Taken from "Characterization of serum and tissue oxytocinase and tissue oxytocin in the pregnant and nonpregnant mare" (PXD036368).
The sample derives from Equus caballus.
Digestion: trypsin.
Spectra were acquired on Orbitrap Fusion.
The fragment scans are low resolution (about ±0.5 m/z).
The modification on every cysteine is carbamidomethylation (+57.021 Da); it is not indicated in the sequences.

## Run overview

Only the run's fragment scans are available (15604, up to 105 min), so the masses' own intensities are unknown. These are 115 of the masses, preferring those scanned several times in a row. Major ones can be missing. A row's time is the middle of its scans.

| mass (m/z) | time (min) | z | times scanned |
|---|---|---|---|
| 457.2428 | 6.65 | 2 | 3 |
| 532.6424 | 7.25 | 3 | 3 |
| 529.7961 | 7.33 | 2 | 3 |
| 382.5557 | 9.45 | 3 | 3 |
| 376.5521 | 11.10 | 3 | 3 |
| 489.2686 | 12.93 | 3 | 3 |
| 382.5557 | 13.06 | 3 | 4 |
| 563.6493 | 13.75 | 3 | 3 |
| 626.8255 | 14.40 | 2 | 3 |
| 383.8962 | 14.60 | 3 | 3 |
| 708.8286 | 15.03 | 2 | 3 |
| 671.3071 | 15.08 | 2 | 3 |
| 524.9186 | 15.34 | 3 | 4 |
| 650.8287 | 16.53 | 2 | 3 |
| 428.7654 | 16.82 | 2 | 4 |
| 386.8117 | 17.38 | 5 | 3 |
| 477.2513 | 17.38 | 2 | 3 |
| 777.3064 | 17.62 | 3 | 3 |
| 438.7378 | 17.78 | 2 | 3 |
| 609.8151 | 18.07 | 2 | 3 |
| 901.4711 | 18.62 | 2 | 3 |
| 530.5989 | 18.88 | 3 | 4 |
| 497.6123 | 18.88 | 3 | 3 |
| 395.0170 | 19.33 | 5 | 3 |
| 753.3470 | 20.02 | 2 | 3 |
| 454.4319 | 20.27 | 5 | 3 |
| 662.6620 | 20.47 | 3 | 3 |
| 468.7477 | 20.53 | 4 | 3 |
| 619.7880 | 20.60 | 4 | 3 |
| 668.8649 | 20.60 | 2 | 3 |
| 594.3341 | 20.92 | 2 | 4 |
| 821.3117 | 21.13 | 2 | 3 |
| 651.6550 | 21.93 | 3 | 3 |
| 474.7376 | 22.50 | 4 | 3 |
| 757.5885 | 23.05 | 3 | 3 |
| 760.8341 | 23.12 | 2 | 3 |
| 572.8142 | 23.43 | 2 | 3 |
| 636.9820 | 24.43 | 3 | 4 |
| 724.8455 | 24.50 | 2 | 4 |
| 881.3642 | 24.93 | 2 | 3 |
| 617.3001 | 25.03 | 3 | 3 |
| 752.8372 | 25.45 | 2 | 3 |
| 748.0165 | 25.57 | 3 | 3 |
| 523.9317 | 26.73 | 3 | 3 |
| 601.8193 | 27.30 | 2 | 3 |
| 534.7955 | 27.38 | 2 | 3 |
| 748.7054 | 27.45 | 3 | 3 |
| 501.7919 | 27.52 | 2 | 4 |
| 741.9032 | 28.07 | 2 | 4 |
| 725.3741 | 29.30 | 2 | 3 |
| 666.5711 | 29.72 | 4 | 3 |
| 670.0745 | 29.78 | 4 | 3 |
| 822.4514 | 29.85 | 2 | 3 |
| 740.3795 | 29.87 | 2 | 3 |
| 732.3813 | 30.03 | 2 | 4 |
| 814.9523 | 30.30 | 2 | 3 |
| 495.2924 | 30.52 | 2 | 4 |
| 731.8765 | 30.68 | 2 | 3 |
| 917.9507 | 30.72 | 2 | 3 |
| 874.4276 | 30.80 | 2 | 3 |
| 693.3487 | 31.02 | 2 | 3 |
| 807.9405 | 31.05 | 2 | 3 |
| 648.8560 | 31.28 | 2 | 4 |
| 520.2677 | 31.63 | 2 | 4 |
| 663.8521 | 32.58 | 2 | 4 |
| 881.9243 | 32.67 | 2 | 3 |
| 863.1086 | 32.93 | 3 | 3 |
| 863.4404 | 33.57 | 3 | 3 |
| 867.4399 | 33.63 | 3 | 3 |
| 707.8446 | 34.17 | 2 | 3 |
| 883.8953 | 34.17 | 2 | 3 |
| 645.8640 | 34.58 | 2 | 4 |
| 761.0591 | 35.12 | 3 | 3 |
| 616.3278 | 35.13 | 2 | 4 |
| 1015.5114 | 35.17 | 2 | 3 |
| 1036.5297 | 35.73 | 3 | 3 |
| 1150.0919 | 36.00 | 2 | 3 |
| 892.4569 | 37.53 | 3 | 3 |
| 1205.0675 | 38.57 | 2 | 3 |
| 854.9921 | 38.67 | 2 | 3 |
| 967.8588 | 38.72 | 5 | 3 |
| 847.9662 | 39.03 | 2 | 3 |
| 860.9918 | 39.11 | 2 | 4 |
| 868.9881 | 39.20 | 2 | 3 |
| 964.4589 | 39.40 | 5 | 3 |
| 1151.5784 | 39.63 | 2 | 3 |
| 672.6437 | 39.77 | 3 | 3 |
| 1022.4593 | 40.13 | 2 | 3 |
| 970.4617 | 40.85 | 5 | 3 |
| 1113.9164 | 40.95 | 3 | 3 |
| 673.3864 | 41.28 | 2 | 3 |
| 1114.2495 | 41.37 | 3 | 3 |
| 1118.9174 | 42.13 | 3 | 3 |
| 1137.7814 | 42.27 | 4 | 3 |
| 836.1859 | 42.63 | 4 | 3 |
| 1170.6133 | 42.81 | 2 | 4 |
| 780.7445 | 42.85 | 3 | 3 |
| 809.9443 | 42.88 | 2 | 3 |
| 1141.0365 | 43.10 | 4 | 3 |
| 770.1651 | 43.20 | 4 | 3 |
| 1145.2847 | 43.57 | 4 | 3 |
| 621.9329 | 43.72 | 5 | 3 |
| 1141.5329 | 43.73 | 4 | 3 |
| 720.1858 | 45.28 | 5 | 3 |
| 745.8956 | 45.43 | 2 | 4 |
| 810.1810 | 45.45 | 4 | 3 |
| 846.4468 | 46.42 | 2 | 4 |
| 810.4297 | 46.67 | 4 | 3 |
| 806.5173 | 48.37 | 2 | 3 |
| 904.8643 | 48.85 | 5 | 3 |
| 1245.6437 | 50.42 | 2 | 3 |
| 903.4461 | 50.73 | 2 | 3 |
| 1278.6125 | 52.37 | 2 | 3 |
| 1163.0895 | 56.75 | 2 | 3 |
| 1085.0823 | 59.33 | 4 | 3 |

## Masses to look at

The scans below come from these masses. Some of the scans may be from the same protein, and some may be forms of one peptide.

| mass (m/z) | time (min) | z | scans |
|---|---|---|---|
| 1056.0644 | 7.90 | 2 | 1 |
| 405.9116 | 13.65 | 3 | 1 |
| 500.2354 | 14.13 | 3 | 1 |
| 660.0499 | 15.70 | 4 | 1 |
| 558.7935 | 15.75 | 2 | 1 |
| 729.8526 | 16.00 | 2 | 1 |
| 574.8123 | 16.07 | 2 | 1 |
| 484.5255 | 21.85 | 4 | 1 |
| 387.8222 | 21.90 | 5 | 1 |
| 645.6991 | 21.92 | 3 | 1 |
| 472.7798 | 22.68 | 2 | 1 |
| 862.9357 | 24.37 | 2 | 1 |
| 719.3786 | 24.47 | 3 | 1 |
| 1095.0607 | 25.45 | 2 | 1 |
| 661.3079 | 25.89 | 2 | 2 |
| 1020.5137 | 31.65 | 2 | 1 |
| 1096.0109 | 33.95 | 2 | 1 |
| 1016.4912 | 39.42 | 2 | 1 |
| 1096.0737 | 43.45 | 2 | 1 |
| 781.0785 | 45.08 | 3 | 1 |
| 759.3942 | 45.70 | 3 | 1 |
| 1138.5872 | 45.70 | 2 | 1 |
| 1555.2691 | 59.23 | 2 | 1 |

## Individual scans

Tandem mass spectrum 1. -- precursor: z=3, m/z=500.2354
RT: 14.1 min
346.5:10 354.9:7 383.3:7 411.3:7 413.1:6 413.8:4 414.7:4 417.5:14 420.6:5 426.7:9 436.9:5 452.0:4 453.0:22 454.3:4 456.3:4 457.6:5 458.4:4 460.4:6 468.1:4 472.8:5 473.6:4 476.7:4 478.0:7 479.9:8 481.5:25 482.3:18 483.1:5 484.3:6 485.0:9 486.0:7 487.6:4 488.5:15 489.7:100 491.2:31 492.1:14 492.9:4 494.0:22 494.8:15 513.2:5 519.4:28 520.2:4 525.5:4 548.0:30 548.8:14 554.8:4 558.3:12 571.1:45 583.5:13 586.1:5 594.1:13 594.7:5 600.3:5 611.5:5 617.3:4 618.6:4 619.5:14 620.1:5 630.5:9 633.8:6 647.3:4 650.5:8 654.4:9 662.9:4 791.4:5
Likeliest peptide: (pyro)-QEYNESGPSIVHR
ID confidence: 99%
From: a variant or close relative of Actin, cytoplasmic 1 (ACTB, P60708)
Identified fragments:
ion	m/z
y3	411.3
y8^2+	426.7
b9^2+	488.5
y9^2+	491.2
y5	611.5
b5	647.3
b7	791.4

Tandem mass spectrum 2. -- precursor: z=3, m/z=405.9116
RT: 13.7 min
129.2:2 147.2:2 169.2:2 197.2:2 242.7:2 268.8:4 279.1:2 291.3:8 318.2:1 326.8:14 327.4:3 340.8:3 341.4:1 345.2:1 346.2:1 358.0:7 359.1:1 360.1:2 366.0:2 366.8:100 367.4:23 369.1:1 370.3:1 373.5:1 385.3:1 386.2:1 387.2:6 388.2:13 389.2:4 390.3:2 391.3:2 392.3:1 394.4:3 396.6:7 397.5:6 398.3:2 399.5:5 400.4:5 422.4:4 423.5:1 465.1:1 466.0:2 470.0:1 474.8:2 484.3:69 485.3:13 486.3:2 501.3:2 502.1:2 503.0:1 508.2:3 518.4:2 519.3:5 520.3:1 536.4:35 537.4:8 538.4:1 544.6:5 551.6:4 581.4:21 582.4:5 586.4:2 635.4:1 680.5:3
Likeliest peptide: not identified

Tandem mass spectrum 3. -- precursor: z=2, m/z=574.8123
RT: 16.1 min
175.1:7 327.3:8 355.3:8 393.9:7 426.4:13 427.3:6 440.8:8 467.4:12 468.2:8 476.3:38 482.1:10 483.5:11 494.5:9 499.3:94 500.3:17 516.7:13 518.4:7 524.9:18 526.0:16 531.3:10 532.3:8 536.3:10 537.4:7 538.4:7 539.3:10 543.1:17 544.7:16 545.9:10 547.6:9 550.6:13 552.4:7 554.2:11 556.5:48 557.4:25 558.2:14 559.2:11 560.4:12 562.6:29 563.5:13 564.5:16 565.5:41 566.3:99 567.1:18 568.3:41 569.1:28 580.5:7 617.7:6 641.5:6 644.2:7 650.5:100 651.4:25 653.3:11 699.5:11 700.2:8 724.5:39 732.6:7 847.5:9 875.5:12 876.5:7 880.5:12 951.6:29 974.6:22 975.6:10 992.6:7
Likeliest peptide: RLNDFASAVR
ID confidence: 35%
Also possible: none of these, probability 65%
From: Cytochrome c oxidase subunit 5A, mitochondrial (COX5A, A0A5F5Q1P8), if the peptide is right
Identified fragments:
ion	m/z
y1	175.1
y3-H2O	327.3
b4	499.3
b4 13C	500.3
precursor-H2O^2+	565.5
y6	650.5
y6 13C	651.4
b6-H2O	699.5
b8	875.5
b8 13C	876.5
b9	974.6
b9 13C	975.6
y9	992.6

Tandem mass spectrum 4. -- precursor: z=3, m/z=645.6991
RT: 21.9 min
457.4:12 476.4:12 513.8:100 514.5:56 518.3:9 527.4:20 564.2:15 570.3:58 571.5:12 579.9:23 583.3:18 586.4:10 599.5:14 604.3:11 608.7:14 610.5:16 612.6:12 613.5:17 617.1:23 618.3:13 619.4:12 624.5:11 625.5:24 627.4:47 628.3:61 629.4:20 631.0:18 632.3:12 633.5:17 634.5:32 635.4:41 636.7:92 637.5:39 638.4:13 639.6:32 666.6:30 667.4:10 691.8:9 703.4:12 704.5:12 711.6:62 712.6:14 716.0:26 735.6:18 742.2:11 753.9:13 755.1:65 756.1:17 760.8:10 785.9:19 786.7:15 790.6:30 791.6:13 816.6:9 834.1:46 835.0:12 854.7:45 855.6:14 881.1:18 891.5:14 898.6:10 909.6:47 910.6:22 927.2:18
Likeliest peptide: VQHSTLKDPLIVKWDR
ID confidence: 99%
From: Beta-2-microglobulin (B2M, P30441)
Identified fragments:
ion	m/z
y3	476.4
y8^2+	513.8
y14^3+	570.3
y4	604.3
b11^2+	617.1
y10^2+	635.4
b12^2+	666.6
y5	703.4
y6	816.6
y14^2+	854.7
b15^2+	881.1
b8	909.6
b8 13C	910.6

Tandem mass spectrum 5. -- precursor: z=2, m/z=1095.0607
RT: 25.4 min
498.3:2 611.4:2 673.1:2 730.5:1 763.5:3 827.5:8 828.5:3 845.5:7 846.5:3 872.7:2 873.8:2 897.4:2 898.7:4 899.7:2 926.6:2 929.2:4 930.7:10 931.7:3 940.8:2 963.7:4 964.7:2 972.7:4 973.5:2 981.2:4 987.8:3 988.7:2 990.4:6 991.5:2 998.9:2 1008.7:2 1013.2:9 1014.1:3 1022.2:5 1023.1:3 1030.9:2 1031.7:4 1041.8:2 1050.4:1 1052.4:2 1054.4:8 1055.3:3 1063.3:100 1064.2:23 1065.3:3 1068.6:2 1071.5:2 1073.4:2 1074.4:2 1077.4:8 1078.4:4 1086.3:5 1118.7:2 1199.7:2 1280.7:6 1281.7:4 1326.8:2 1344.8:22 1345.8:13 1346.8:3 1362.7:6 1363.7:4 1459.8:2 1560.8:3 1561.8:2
Likeliest peptide: LTDISVTDPEKYPHM(ox)LSVK
ID confidence: 99%
From: U6 snRNA-associated Sm-like protein LSm2 (LSM2, F7BP16)
Identified fragments:
ion	m/z
b6-H2O	611.4
y7 or b8-H2O	827.5
b8	845.5
b8 13C	846.5
y16^2+	930.7
b18-H2O^2+	1013.2
b10	1071.5
precursor-H2O^2+	1086.3
b11	1199.7
y11	1344.8
b12	1362.7
b12 13C	1363.7
y13	1560.8
y13 13C	1561.8

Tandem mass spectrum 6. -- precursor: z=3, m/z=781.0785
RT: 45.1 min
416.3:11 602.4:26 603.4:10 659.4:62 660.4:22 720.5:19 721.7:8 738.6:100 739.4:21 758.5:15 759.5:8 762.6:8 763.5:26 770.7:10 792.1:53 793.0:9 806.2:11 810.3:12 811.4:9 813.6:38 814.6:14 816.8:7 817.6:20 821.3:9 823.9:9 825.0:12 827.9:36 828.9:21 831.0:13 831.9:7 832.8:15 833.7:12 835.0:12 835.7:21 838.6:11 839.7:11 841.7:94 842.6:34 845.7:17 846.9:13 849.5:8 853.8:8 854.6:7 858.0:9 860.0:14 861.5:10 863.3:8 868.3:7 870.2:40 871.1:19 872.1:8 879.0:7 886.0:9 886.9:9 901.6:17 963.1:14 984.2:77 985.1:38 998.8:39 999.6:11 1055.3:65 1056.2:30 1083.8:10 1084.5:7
Likeliest peptide: unidentified

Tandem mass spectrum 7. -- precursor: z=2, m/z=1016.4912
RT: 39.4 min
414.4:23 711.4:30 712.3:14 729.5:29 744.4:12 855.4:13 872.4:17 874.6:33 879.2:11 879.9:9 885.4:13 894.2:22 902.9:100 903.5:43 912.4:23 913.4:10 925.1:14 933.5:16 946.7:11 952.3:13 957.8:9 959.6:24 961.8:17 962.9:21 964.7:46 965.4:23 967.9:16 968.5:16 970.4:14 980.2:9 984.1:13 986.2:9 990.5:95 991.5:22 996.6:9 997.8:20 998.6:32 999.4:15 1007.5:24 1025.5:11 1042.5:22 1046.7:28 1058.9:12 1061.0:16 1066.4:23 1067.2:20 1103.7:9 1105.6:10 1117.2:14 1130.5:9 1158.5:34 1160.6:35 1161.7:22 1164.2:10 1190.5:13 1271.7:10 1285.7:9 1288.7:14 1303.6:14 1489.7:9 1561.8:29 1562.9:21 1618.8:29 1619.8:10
Likeliest peptide: NIGWGTDQGIGGFGEEPGIK
ID confidence: 99%
From: Immediate early response 3-interacting protein 1 (A0A9L0S083)
Identified fragments:
ion	m/z
y4	414.4
y7-H2O	711.4
y7-H2O 13C	712.3
y7	729.5
b7	744.4
b8-NH3	855.4
b8	872.4
y17^2+	874.6
y18^2+	902.9
b9-NH3	912.4
b9-NH3 13C	913.4
y9	933.5
y19^2+	959.6
y10	990.5
y10 13C	991.5
precursor-H2O^2+	1007.5
b10-NH3	1025.5
b10	1042.5
y11	1103.7
y12	1160.6
y12 13C	1161.7
y13-NH3	1271.7
b13-H2O	1285.7
y13	1288.7
b13	1303.6
b15	1489.7
y16	1561.8
y16 13C	1562.9
b16	1618.8
b16 13C	1619.8

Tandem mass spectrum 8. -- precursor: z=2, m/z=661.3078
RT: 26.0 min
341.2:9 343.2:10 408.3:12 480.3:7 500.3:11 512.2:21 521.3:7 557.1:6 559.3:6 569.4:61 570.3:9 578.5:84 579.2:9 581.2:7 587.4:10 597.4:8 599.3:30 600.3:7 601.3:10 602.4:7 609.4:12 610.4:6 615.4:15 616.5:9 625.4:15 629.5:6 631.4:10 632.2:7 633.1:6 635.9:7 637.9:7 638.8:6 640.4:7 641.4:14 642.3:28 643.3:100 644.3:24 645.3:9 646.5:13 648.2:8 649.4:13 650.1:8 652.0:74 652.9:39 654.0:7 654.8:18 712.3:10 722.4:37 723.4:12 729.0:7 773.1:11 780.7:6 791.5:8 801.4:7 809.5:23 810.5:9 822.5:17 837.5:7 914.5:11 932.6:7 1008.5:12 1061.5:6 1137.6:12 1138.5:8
Likeliest peptide: AIEDADWIM(ox)NK
ID confidence: 99%
From: LYR motif-containing protein 9 (LYRM9, A0A9L0RA83)
Identified fragments:
ion	m/z
y3	408.3
b5	500.3
y4	521.3
y9^2+	569.4
a6	587.4
b6-H2O	597.4
b6	615.4
precursor-H2O^2+	652.0
b7	801.4
y6	822.5
b8	914.5
y8	1008.5
b9	1061.5
y9	1137.6
y9 13C	1138.5

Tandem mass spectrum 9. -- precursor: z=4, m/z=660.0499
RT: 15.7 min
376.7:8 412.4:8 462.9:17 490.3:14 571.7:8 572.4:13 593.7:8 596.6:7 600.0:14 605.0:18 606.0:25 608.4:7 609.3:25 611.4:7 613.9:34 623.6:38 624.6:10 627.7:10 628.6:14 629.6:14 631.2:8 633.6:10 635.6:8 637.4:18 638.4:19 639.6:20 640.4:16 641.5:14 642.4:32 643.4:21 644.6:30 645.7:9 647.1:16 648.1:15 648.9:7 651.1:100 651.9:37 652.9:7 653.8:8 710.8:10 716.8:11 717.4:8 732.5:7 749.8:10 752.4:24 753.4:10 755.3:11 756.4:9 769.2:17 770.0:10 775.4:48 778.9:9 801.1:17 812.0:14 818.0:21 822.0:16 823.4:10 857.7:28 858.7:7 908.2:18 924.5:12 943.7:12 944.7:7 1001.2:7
Likeliest peptide: ADQGAERPEM(ox)KEEILTADM(ox)DAER
ID confidence: 99%
From: Complement factor I (CFI, A0A9L0RE17)
Identified fragments:
ion	m/z
y6^2+	376.7
y8^2+	462.9
y4	490.3
y5 or y16^3+	637.4
y11^2+	640.4
y18^3+	732.5
y6	752.4
y6 13C	753.4
y20^3+	775.4
b14^2+	801.1
y7	823.4
b15^2+	857.7
b16^2+	908.2
y8	924.5
b17^2+	943.7
b18^2+	1001.2

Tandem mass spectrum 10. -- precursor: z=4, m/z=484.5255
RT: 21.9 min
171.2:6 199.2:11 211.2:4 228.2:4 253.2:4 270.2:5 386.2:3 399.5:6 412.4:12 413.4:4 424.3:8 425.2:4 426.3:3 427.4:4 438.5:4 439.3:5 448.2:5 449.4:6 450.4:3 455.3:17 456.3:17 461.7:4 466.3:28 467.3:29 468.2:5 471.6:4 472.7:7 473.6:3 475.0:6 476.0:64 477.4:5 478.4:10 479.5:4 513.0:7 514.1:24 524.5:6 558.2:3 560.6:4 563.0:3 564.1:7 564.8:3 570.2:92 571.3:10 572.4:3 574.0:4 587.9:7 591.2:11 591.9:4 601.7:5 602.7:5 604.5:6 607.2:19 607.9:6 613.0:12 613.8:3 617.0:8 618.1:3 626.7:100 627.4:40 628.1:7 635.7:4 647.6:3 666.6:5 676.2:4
Same neutral mass as scan 4, at another charge and at about the same time. The peaks in common include scan 4's y3, y4, y8^2+ and y14^3+.
Likeliest peptide: VQHSTLKDPLIVKWDR
ID confidence: 99%
From: Beta-2-microglobulin (B2M, P30441)
Identified fragments:
ion	m/z
b2	228.2
y10^3+ or a4	424.3
b8^2+	455.3
y3	476.0
y8^2+	514.1
y14^3+	570.2
y4	604.5
y15^3+	613.0

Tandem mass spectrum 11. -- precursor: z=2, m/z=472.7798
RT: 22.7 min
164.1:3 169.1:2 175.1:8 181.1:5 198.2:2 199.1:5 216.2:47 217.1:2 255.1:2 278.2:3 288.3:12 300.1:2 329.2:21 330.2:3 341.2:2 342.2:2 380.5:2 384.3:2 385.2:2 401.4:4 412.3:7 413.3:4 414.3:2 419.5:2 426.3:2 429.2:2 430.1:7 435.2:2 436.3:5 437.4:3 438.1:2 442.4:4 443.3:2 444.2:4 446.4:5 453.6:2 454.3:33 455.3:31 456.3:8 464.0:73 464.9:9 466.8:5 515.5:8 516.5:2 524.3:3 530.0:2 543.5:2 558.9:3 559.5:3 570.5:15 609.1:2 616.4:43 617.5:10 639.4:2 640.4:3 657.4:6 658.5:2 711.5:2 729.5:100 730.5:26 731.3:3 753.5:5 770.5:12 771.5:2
Likeliest peptide: SQLTNLIR
ID confidence: 99%
From: Immediate early response 3-interacting protein 1 (A0A9L0S083)
Identified fragments:
ion	m/z
y1	175.1
b2-NH3	199.1
b2	216.2
y2	288.3
b3	329.2
y3	401.4
b4-H2O	412.3
precursor-H2O^2+	464.0
y4	515.5
y4 13C	516.5
y5	616.4
y5 13C	617.5
b6-NH3	640.4
b6	657.4
b6 13C	658.5
y6	729.5
y6 13C	730.5
b7-NH3	753.5
b7	770.5
b7 13C	771.5

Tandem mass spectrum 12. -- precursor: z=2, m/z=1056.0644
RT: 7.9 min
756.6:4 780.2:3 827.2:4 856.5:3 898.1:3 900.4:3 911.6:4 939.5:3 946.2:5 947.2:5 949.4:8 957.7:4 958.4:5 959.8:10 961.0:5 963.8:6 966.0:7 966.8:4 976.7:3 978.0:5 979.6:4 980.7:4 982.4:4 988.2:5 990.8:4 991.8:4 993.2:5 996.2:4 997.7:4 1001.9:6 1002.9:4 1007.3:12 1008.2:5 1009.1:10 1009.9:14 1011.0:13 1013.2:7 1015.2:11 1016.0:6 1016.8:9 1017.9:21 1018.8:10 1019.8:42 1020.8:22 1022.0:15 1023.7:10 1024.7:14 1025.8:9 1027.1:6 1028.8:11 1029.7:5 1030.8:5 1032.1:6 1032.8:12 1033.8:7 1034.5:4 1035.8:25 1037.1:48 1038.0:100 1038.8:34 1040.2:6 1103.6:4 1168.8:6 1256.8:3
Likeliest peptide: no confident match

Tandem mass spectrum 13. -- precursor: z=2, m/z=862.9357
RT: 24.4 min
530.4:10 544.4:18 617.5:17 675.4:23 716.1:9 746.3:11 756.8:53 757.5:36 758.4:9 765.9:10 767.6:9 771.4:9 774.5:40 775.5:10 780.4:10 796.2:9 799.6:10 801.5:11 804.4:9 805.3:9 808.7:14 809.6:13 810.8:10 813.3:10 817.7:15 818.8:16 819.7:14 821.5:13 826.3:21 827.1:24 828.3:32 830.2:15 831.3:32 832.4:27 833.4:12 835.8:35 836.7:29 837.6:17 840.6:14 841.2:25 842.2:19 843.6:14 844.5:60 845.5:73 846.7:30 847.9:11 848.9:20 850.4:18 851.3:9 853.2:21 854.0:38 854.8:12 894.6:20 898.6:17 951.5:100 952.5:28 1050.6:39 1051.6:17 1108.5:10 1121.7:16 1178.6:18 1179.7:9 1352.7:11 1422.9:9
Likeliest peptide: VICSSGAVGNYSGGLGVK
ID confidence: 99%
From: Methylated-DNA--protein-cysteine methyltransferase (MGMT, A0A9L0RPL9)
Identified fragments:
ion	m/z
y6	530.4
y7	617.5
b7	675.4
y16^2+	756.8
b8	774.5
b8 13C	775.5
y8	780.4
precursor-H2O^2+	854.0
y9	894.6
y10	951.5
y10 13C	952.5
y11	1050.6
y11 13C	1051.6
b11	1108.5
y12	1121.7
y13 or b12-NH3	1178.6
y15	1352.7

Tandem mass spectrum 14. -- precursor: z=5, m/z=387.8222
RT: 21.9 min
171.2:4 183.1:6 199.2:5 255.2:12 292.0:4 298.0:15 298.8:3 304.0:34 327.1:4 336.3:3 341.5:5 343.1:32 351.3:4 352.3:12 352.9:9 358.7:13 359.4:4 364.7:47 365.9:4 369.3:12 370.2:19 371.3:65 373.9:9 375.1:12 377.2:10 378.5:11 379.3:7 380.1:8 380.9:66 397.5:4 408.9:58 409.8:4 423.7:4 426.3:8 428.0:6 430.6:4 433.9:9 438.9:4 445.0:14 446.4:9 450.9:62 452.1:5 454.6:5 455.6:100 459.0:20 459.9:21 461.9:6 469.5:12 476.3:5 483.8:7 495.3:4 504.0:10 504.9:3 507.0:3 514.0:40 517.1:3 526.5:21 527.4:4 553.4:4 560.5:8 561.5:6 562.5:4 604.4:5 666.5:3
Same neutral mass as scan 4, in a different charge state and at about the same time. Recurring here: scan 4's y3, y4 and y8^2+.
Likeliest peptide: VQHSTLKDPLIVKWDR
ID confidence: 99%
From: Beta-2-microglobulin (B2M, P30441)
Identified fragments:
ion	m/z
b8^3+	304.0
y8^3+	343.1
y5^2+	352.3
y6^2+	408.9
b8-H2O^2+	446.4
b8^2+	455.6
y3	476.3
b9^2+	504.0
y8^2+	514.0
b5	553.4
y4	604.4

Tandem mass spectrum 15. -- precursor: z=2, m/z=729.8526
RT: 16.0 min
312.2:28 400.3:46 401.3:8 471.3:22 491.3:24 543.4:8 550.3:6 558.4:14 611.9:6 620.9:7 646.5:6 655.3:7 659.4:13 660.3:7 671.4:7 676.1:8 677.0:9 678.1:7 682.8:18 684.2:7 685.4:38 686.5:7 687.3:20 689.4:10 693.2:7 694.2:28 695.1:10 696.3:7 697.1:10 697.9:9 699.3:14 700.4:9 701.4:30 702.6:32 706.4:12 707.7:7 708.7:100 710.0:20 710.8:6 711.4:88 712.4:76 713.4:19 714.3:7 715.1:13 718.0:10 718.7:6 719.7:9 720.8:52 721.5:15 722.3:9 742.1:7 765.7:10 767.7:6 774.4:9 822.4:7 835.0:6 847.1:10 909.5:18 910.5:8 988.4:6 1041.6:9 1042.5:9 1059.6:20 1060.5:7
Likeliest peptide: AFSSR(cit)SYTSAPGAR
ID confidence: 80%
Also possible: none of these, probability 20%
From: Keratin, type II cytoskeletal 8 (KRT8, F6WKL7) (or a close relative), if the peptide is right
Identified fragments:
ion	m/z
y4	400.3
y4 13C	401.3
y5	471.3
b5	550.3
y6	558.4
y12^2+	620.9
y7	659.4
y7 13C	660.3
y13-H2O^2+	685.4
precursor-H2O^2+	720.8
y8	822.4
y9	909.5
y9 13C	910.5
b9	988.4
b10-H2O	1041.6
b10	1059.6
b10 13C	1060.5

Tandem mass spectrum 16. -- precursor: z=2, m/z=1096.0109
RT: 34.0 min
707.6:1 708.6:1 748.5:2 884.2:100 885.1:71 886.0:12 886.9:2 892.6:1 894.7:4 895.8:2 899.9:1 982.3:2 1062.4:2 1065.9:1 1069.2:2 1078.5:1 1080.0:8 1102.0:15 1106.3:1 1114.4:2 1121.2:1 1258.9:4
Likeliest peptide: no confident match

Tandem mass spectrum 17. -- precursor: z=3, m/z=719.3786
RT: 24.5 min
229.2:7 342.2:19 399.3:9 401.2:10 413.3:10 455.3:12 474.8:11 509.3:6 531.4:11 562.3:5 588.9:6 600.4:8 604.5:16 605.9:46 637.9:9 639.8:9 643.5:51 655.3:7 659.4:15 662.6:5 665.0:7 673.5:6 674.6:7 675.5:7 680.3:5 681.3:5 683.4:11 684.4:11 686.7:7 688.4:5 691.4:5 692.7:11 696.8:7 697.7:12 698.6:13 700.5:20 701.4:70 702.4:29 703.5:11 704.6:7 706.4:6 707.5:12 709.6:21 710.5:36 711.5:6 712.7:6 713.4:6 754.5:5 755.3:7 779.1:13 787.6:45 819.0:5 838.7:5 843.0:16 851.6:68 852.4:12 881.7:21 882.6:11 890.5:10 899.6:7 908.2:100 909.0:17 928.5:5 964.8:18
Likeliest peptide: DLILQQQQQLGHGGPEAAPR
ID confidence: 99%
From: Interferon regulatory factor 2 binding protein 2 (IRF2BP2, F6VPN9)
Identified fragments:
ion	m/z
b2	229.2
b3	342.2
b4	455.3
y10^2+	474.8
y11^2+	531.4
y17^3+	605.9
y18^3+	643.5
y13^2+	659.4
y7-NH3	680.3
y8	754.5
y15^2+	787.6
y16^2+	851.6
y17^2+	908.2
y18^2+	964.8

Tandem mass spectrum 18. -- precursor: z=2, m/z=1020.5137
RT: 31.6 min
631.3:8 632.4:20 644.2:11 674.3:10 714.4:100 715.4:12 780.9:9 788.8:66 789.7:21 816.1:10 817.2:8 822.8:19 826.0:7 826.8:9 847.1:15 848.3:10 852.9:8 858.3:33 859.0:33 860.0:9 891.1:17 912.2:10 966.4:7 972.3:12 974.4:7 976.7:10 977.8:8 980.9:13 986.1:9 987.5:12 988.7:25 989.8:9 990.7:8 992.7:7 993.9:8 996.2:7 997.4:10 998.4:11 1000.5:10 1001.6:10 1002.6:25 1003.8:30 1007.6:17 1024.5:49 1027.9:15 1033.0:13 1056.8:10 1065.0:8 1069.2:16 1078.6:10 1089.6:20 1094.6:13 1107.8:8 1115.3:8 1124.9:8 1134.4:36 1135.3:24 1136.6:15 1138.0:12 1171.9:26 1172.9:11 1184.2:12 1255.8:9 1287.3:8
Likeliest peptide: no reliable match

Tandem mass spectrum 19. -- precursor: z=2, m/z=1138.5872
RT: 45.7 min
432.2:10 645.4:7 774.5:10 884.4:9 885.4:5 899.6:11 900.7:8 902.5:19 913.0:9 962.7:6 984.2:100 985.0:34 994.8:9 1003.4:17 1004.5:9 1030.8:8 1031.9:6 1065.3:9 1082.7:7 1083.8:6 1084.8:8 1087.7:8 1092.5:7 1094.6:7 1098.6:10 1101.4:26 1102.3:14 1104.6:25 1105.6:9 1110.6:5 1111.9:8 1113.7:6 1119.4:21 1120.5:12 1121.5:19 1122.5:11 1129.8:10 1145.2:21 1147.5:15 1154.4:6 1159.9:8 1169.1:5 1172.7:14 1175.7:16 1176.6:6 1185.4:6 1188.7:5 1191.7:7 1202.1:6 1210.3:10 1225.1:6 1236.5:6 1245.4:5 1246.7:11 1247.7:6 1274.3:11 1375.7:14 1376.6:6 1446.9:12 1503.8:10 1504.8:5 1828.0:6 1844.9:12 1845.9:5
Likeliest peptide: QLVFATLQEAATTQENVAWR
ID confidence: 99%
From: Ubiquinol-cytochrome-c reductase complex assembly factor 3 (UQCC3, F6Z6U5)
Identified fragments:
ion	m/z
y3	432.2
y5	645.4
y6	774.5
b8-NH3 or y7-H2O	884.4
y7	902.5
y8	1003.4
y8 13C	1004.5
y9-NH3	1087.7
b10	1101.4
b10 13C	1102.3
y9	1104.6
y9 13C	1105.6
precursor-H2O^2+	1129.8
b11	1172.7
y10	1175.7
y10 13C	1176.6
y11	1246.7
y11 13C	1247.7
y12	1375.7
y12 13C	1376.6
y13	1503.8
y13 13C	1504.8
b17-NH3	1828.0
b17	1844.9
b17 13C	1845.9

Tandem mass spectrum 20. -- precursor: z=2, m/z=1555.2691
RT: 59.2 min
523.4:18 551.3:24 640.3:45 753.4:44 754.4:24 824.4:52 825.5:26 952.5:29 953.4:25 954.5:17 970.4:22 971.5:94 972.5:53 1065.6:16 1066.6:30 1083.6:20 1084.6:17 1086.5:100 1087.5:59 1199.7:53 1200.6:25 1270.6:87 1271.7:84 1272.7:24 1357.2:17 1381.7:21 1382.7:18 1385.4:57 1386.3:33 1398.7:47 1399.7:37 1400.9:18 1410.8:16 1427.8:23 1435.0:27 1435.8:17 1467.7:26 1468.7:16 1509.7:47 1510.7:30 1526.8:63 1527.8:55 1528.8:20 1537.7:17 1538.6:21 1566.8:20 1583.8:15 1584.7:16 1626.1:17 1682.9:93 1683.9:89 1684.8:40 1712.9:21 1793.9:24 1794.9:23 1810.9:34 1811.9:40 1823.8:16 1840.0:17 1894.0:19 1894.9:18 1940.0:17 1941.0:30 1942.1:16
Likeliest peptide: QLVGGISEADISEQGVQQALDFALSEYNK
ID confidence: 99%
From: Cystatin C (CST3, A0A3Q2I5T2)
Identified fragments:
ion	m/z
b6-NH3	551.3
y5	640.3
y6	753.4
y6 13C	754.4
y7	824.4
y7 13C	825.5
b10-H2O	952.5
b10 or y17^2+	970.4
y8	971.5
y8 13C	972.5
b11-H2O	1065.6
b11-NH3	1066.6
b11	1083.6
b11 13C	1084.6
y9	1086.5
y9 13C	1087.5
y10	1199.7
y10 13C	1200.6
y11	1270.6
y11 13C	1271.7
y12-NH3	1381.7
y12-NH3 13C	1382.7
y26^2+	1385.4
y12	1398.7
y12 13C	1399.7
b14-NH3	1410.8
b14	1427.8
y27^2+	1435.0
b15-NH3	1467.7
b15-NH3 13C	1468.7
y13-NH3	1509.7
y13-NH3 13C	1510.7
y13	1526.8
y13 13C	1527.8
b16-NH3	1566.8
b16	1583.8
b16 13C	1584.7
y15	1682.9
y15 13C	1683.9
y16-NH3	1793.9
y16-NH3 13C	1794.9
y16	1810.9
y16 13C	1811.9
b18	1840.0
b19-NH3	1894.0
b19-NH3 13C	1894.9
y17	1940.0

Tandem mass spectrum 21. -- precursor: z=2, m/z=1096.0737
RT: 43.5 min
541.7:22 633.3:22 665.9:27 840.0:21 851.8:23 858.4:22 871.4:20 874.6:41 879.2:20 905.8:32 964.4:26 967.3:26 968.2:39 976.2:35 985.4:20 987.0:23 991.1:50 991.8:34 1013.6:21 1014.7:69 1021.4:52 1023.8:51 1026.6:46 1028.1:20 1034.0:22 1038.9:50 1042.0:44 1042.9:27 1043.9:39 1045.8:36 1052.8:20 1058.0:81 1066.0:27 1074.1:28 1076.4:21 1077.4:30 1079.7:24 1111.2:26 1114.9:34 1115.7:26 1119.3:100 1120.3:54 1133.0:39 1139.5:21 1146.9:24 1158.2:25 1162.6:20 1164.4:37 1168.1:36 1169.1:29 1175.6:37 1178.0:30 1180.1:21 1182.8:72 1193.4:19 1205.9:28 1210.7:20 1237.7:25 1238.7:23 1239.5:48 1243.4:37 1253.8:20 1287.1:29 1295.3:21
Likeliest peptide: unknown

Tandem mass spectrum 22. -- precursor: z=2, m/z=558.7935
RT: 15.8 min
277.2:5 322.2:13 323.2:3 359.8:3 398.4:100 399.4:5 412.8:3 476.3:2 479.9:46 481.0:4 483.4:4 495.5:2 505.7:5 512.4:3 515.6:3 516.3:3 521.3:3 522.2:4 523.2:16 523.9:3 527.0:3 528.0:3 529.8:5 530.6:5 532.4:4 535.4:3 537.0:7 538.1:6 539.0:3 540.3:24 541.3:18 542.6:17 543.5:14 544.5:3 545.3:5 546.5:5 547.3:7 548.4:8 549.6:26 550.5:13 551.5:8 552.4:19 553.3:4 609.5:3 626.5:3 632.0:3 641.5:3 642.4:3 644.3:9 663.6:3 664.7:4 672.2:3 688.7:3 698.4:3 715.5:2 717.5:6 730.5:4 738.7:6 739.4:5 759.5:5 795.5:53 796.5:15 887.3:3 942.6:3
Likeliest peptide: SAYPGPAGAGIR
ID confidence: 95%
From: Keratin, type II cytoskeletal 7 (KRT7, A0A5F5Q155) (or a close relative)
Identified fragments:
ion	m/z
b3	322.2
y9^2+ or y4-H2O	398.4
b5	476.3
y10^2+	479.9
precursor-H2O^2+	549.6
y7	641.5
b7	644.3
y8	698.4
y9	795.5
y9 13C	796.5
b11	942.6

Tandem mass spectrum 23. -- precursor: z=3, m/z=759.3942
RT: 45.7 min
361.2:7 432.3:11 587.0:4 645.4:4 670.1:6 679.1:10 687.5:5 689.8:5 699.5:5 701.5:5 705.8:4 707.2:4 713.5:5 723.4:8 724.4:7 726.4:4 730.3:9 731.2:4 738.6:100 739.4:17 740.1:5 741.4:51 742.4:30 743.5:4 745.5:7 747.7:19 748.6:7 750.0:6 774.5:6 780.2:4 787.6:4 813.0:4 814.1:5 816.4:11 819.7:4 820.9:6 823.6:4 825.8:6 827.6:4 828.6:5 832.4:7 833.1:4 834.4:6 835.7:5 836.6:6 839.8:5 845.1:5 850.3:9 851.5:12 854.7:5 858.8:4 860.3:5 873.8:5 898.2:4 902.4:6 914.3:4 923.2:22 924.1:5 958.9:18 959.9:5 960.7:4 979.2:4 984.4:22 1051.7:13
The same neutral mass as scan 19, at another charge and at about the same time. Recurring here: that scan's y3, y5, y6 and y7.
Likeliest peptide: QLVFATLQEAATTQENVAWR
ID confidence: 90%
From: Ubiquinol-cytochrome-c reductase complex assembly factor 3 (UQCC3, F6Z6U5)
Identified fragments:
ion	m/z
y2	361.2
y3	432.3
y5	645.4
b13-H2O^2+	679.1
y6	774.5
b15^2+	816.4
y7	902.4
b17^2+	923.2
b18^2+	958.9
b19^2+	1051.7

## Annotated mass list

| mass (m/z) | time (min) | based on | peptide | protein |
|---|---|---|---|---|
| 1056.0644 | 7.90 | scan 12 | no label | - |
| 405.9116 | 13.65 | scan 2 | no label | - |
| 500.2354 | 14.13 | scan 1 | (pyro)-QEYNESGPSIVHR | a variant or close relative of ACTB |
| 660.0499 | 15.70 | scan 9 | ADQGAERPEM(ox)KEEILTADM(ox)DAER | CFI |
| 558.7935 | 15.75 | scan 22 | SAYPGPAGAGIR | KRT7 (or a close relative) |
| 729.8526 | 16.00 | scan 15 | AFSSR(cit)SYTSAPGAR (uncertain) | KRT8 (or a close relative), if the peptide is right |
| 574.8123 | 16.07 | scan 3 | RLNDFASAVR (only a guess) | COX5A, if the peptide is right |
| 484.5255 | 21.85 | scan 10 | VQHSTLKDPLIVKWDR | B2M |
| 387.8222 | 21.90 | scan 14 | VQHSTLKDPLIVKWDR | B2M |
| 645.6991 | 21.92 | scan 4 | VQHSTLKDPLIVKWDR | B2M |
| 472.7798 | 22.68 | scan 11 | SQLTNLIR | Immediate early response 3-interacting protein 1 (A0A9L0S083) |
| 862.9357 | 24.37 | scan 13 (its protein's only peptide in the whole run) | VICSSGAVGNYSGGLGVK | MGMT (rests on one peptide) |
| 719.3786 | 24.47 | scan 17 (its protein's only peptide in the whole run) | DLILQQQQQLGHGGPEAAPR | IRF2BP2 (rests on one peptide) |
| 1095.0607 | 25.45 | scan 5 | LTDISVTDPEKYPHM(ox)LSVK | LSM2 |
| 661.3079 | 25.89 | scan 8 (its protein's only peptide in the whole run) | AIEDADWIM(ox)NK | LYRM9 (rests on one peptide) |
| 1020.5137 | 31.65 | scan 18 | no label | - |
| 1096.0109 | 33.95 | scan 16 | no label | - |
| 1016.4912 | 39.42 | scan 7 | NIGWGTDQGIGGFGEEPGIK | Immediate early response 3-interacting protein 1 (A0A9L0S083) |
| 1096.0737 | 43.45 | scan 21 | no label | - |
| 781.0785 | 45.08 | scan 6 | no label | - |
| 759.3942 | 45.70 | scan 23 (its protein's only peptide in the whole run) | QLVFATLQEAATTQENVAWR | UQCC3 (rests on one peptide) |
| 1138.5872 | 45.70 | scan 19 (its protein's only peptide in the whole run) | QLVFATLQEAATTQENVAWR | UQCC3 (rests on one peptide) |
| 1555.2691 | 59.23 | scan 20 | QLVGGISEADISEQGVQQALDFALSEYNK | CST3 |

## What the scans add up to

- Scans 7 and 11: 2 peptides of Immediate early response 3-interacting protein 1 (A0A9L0S083). These scans cover residues 30-57 of its 76 residues.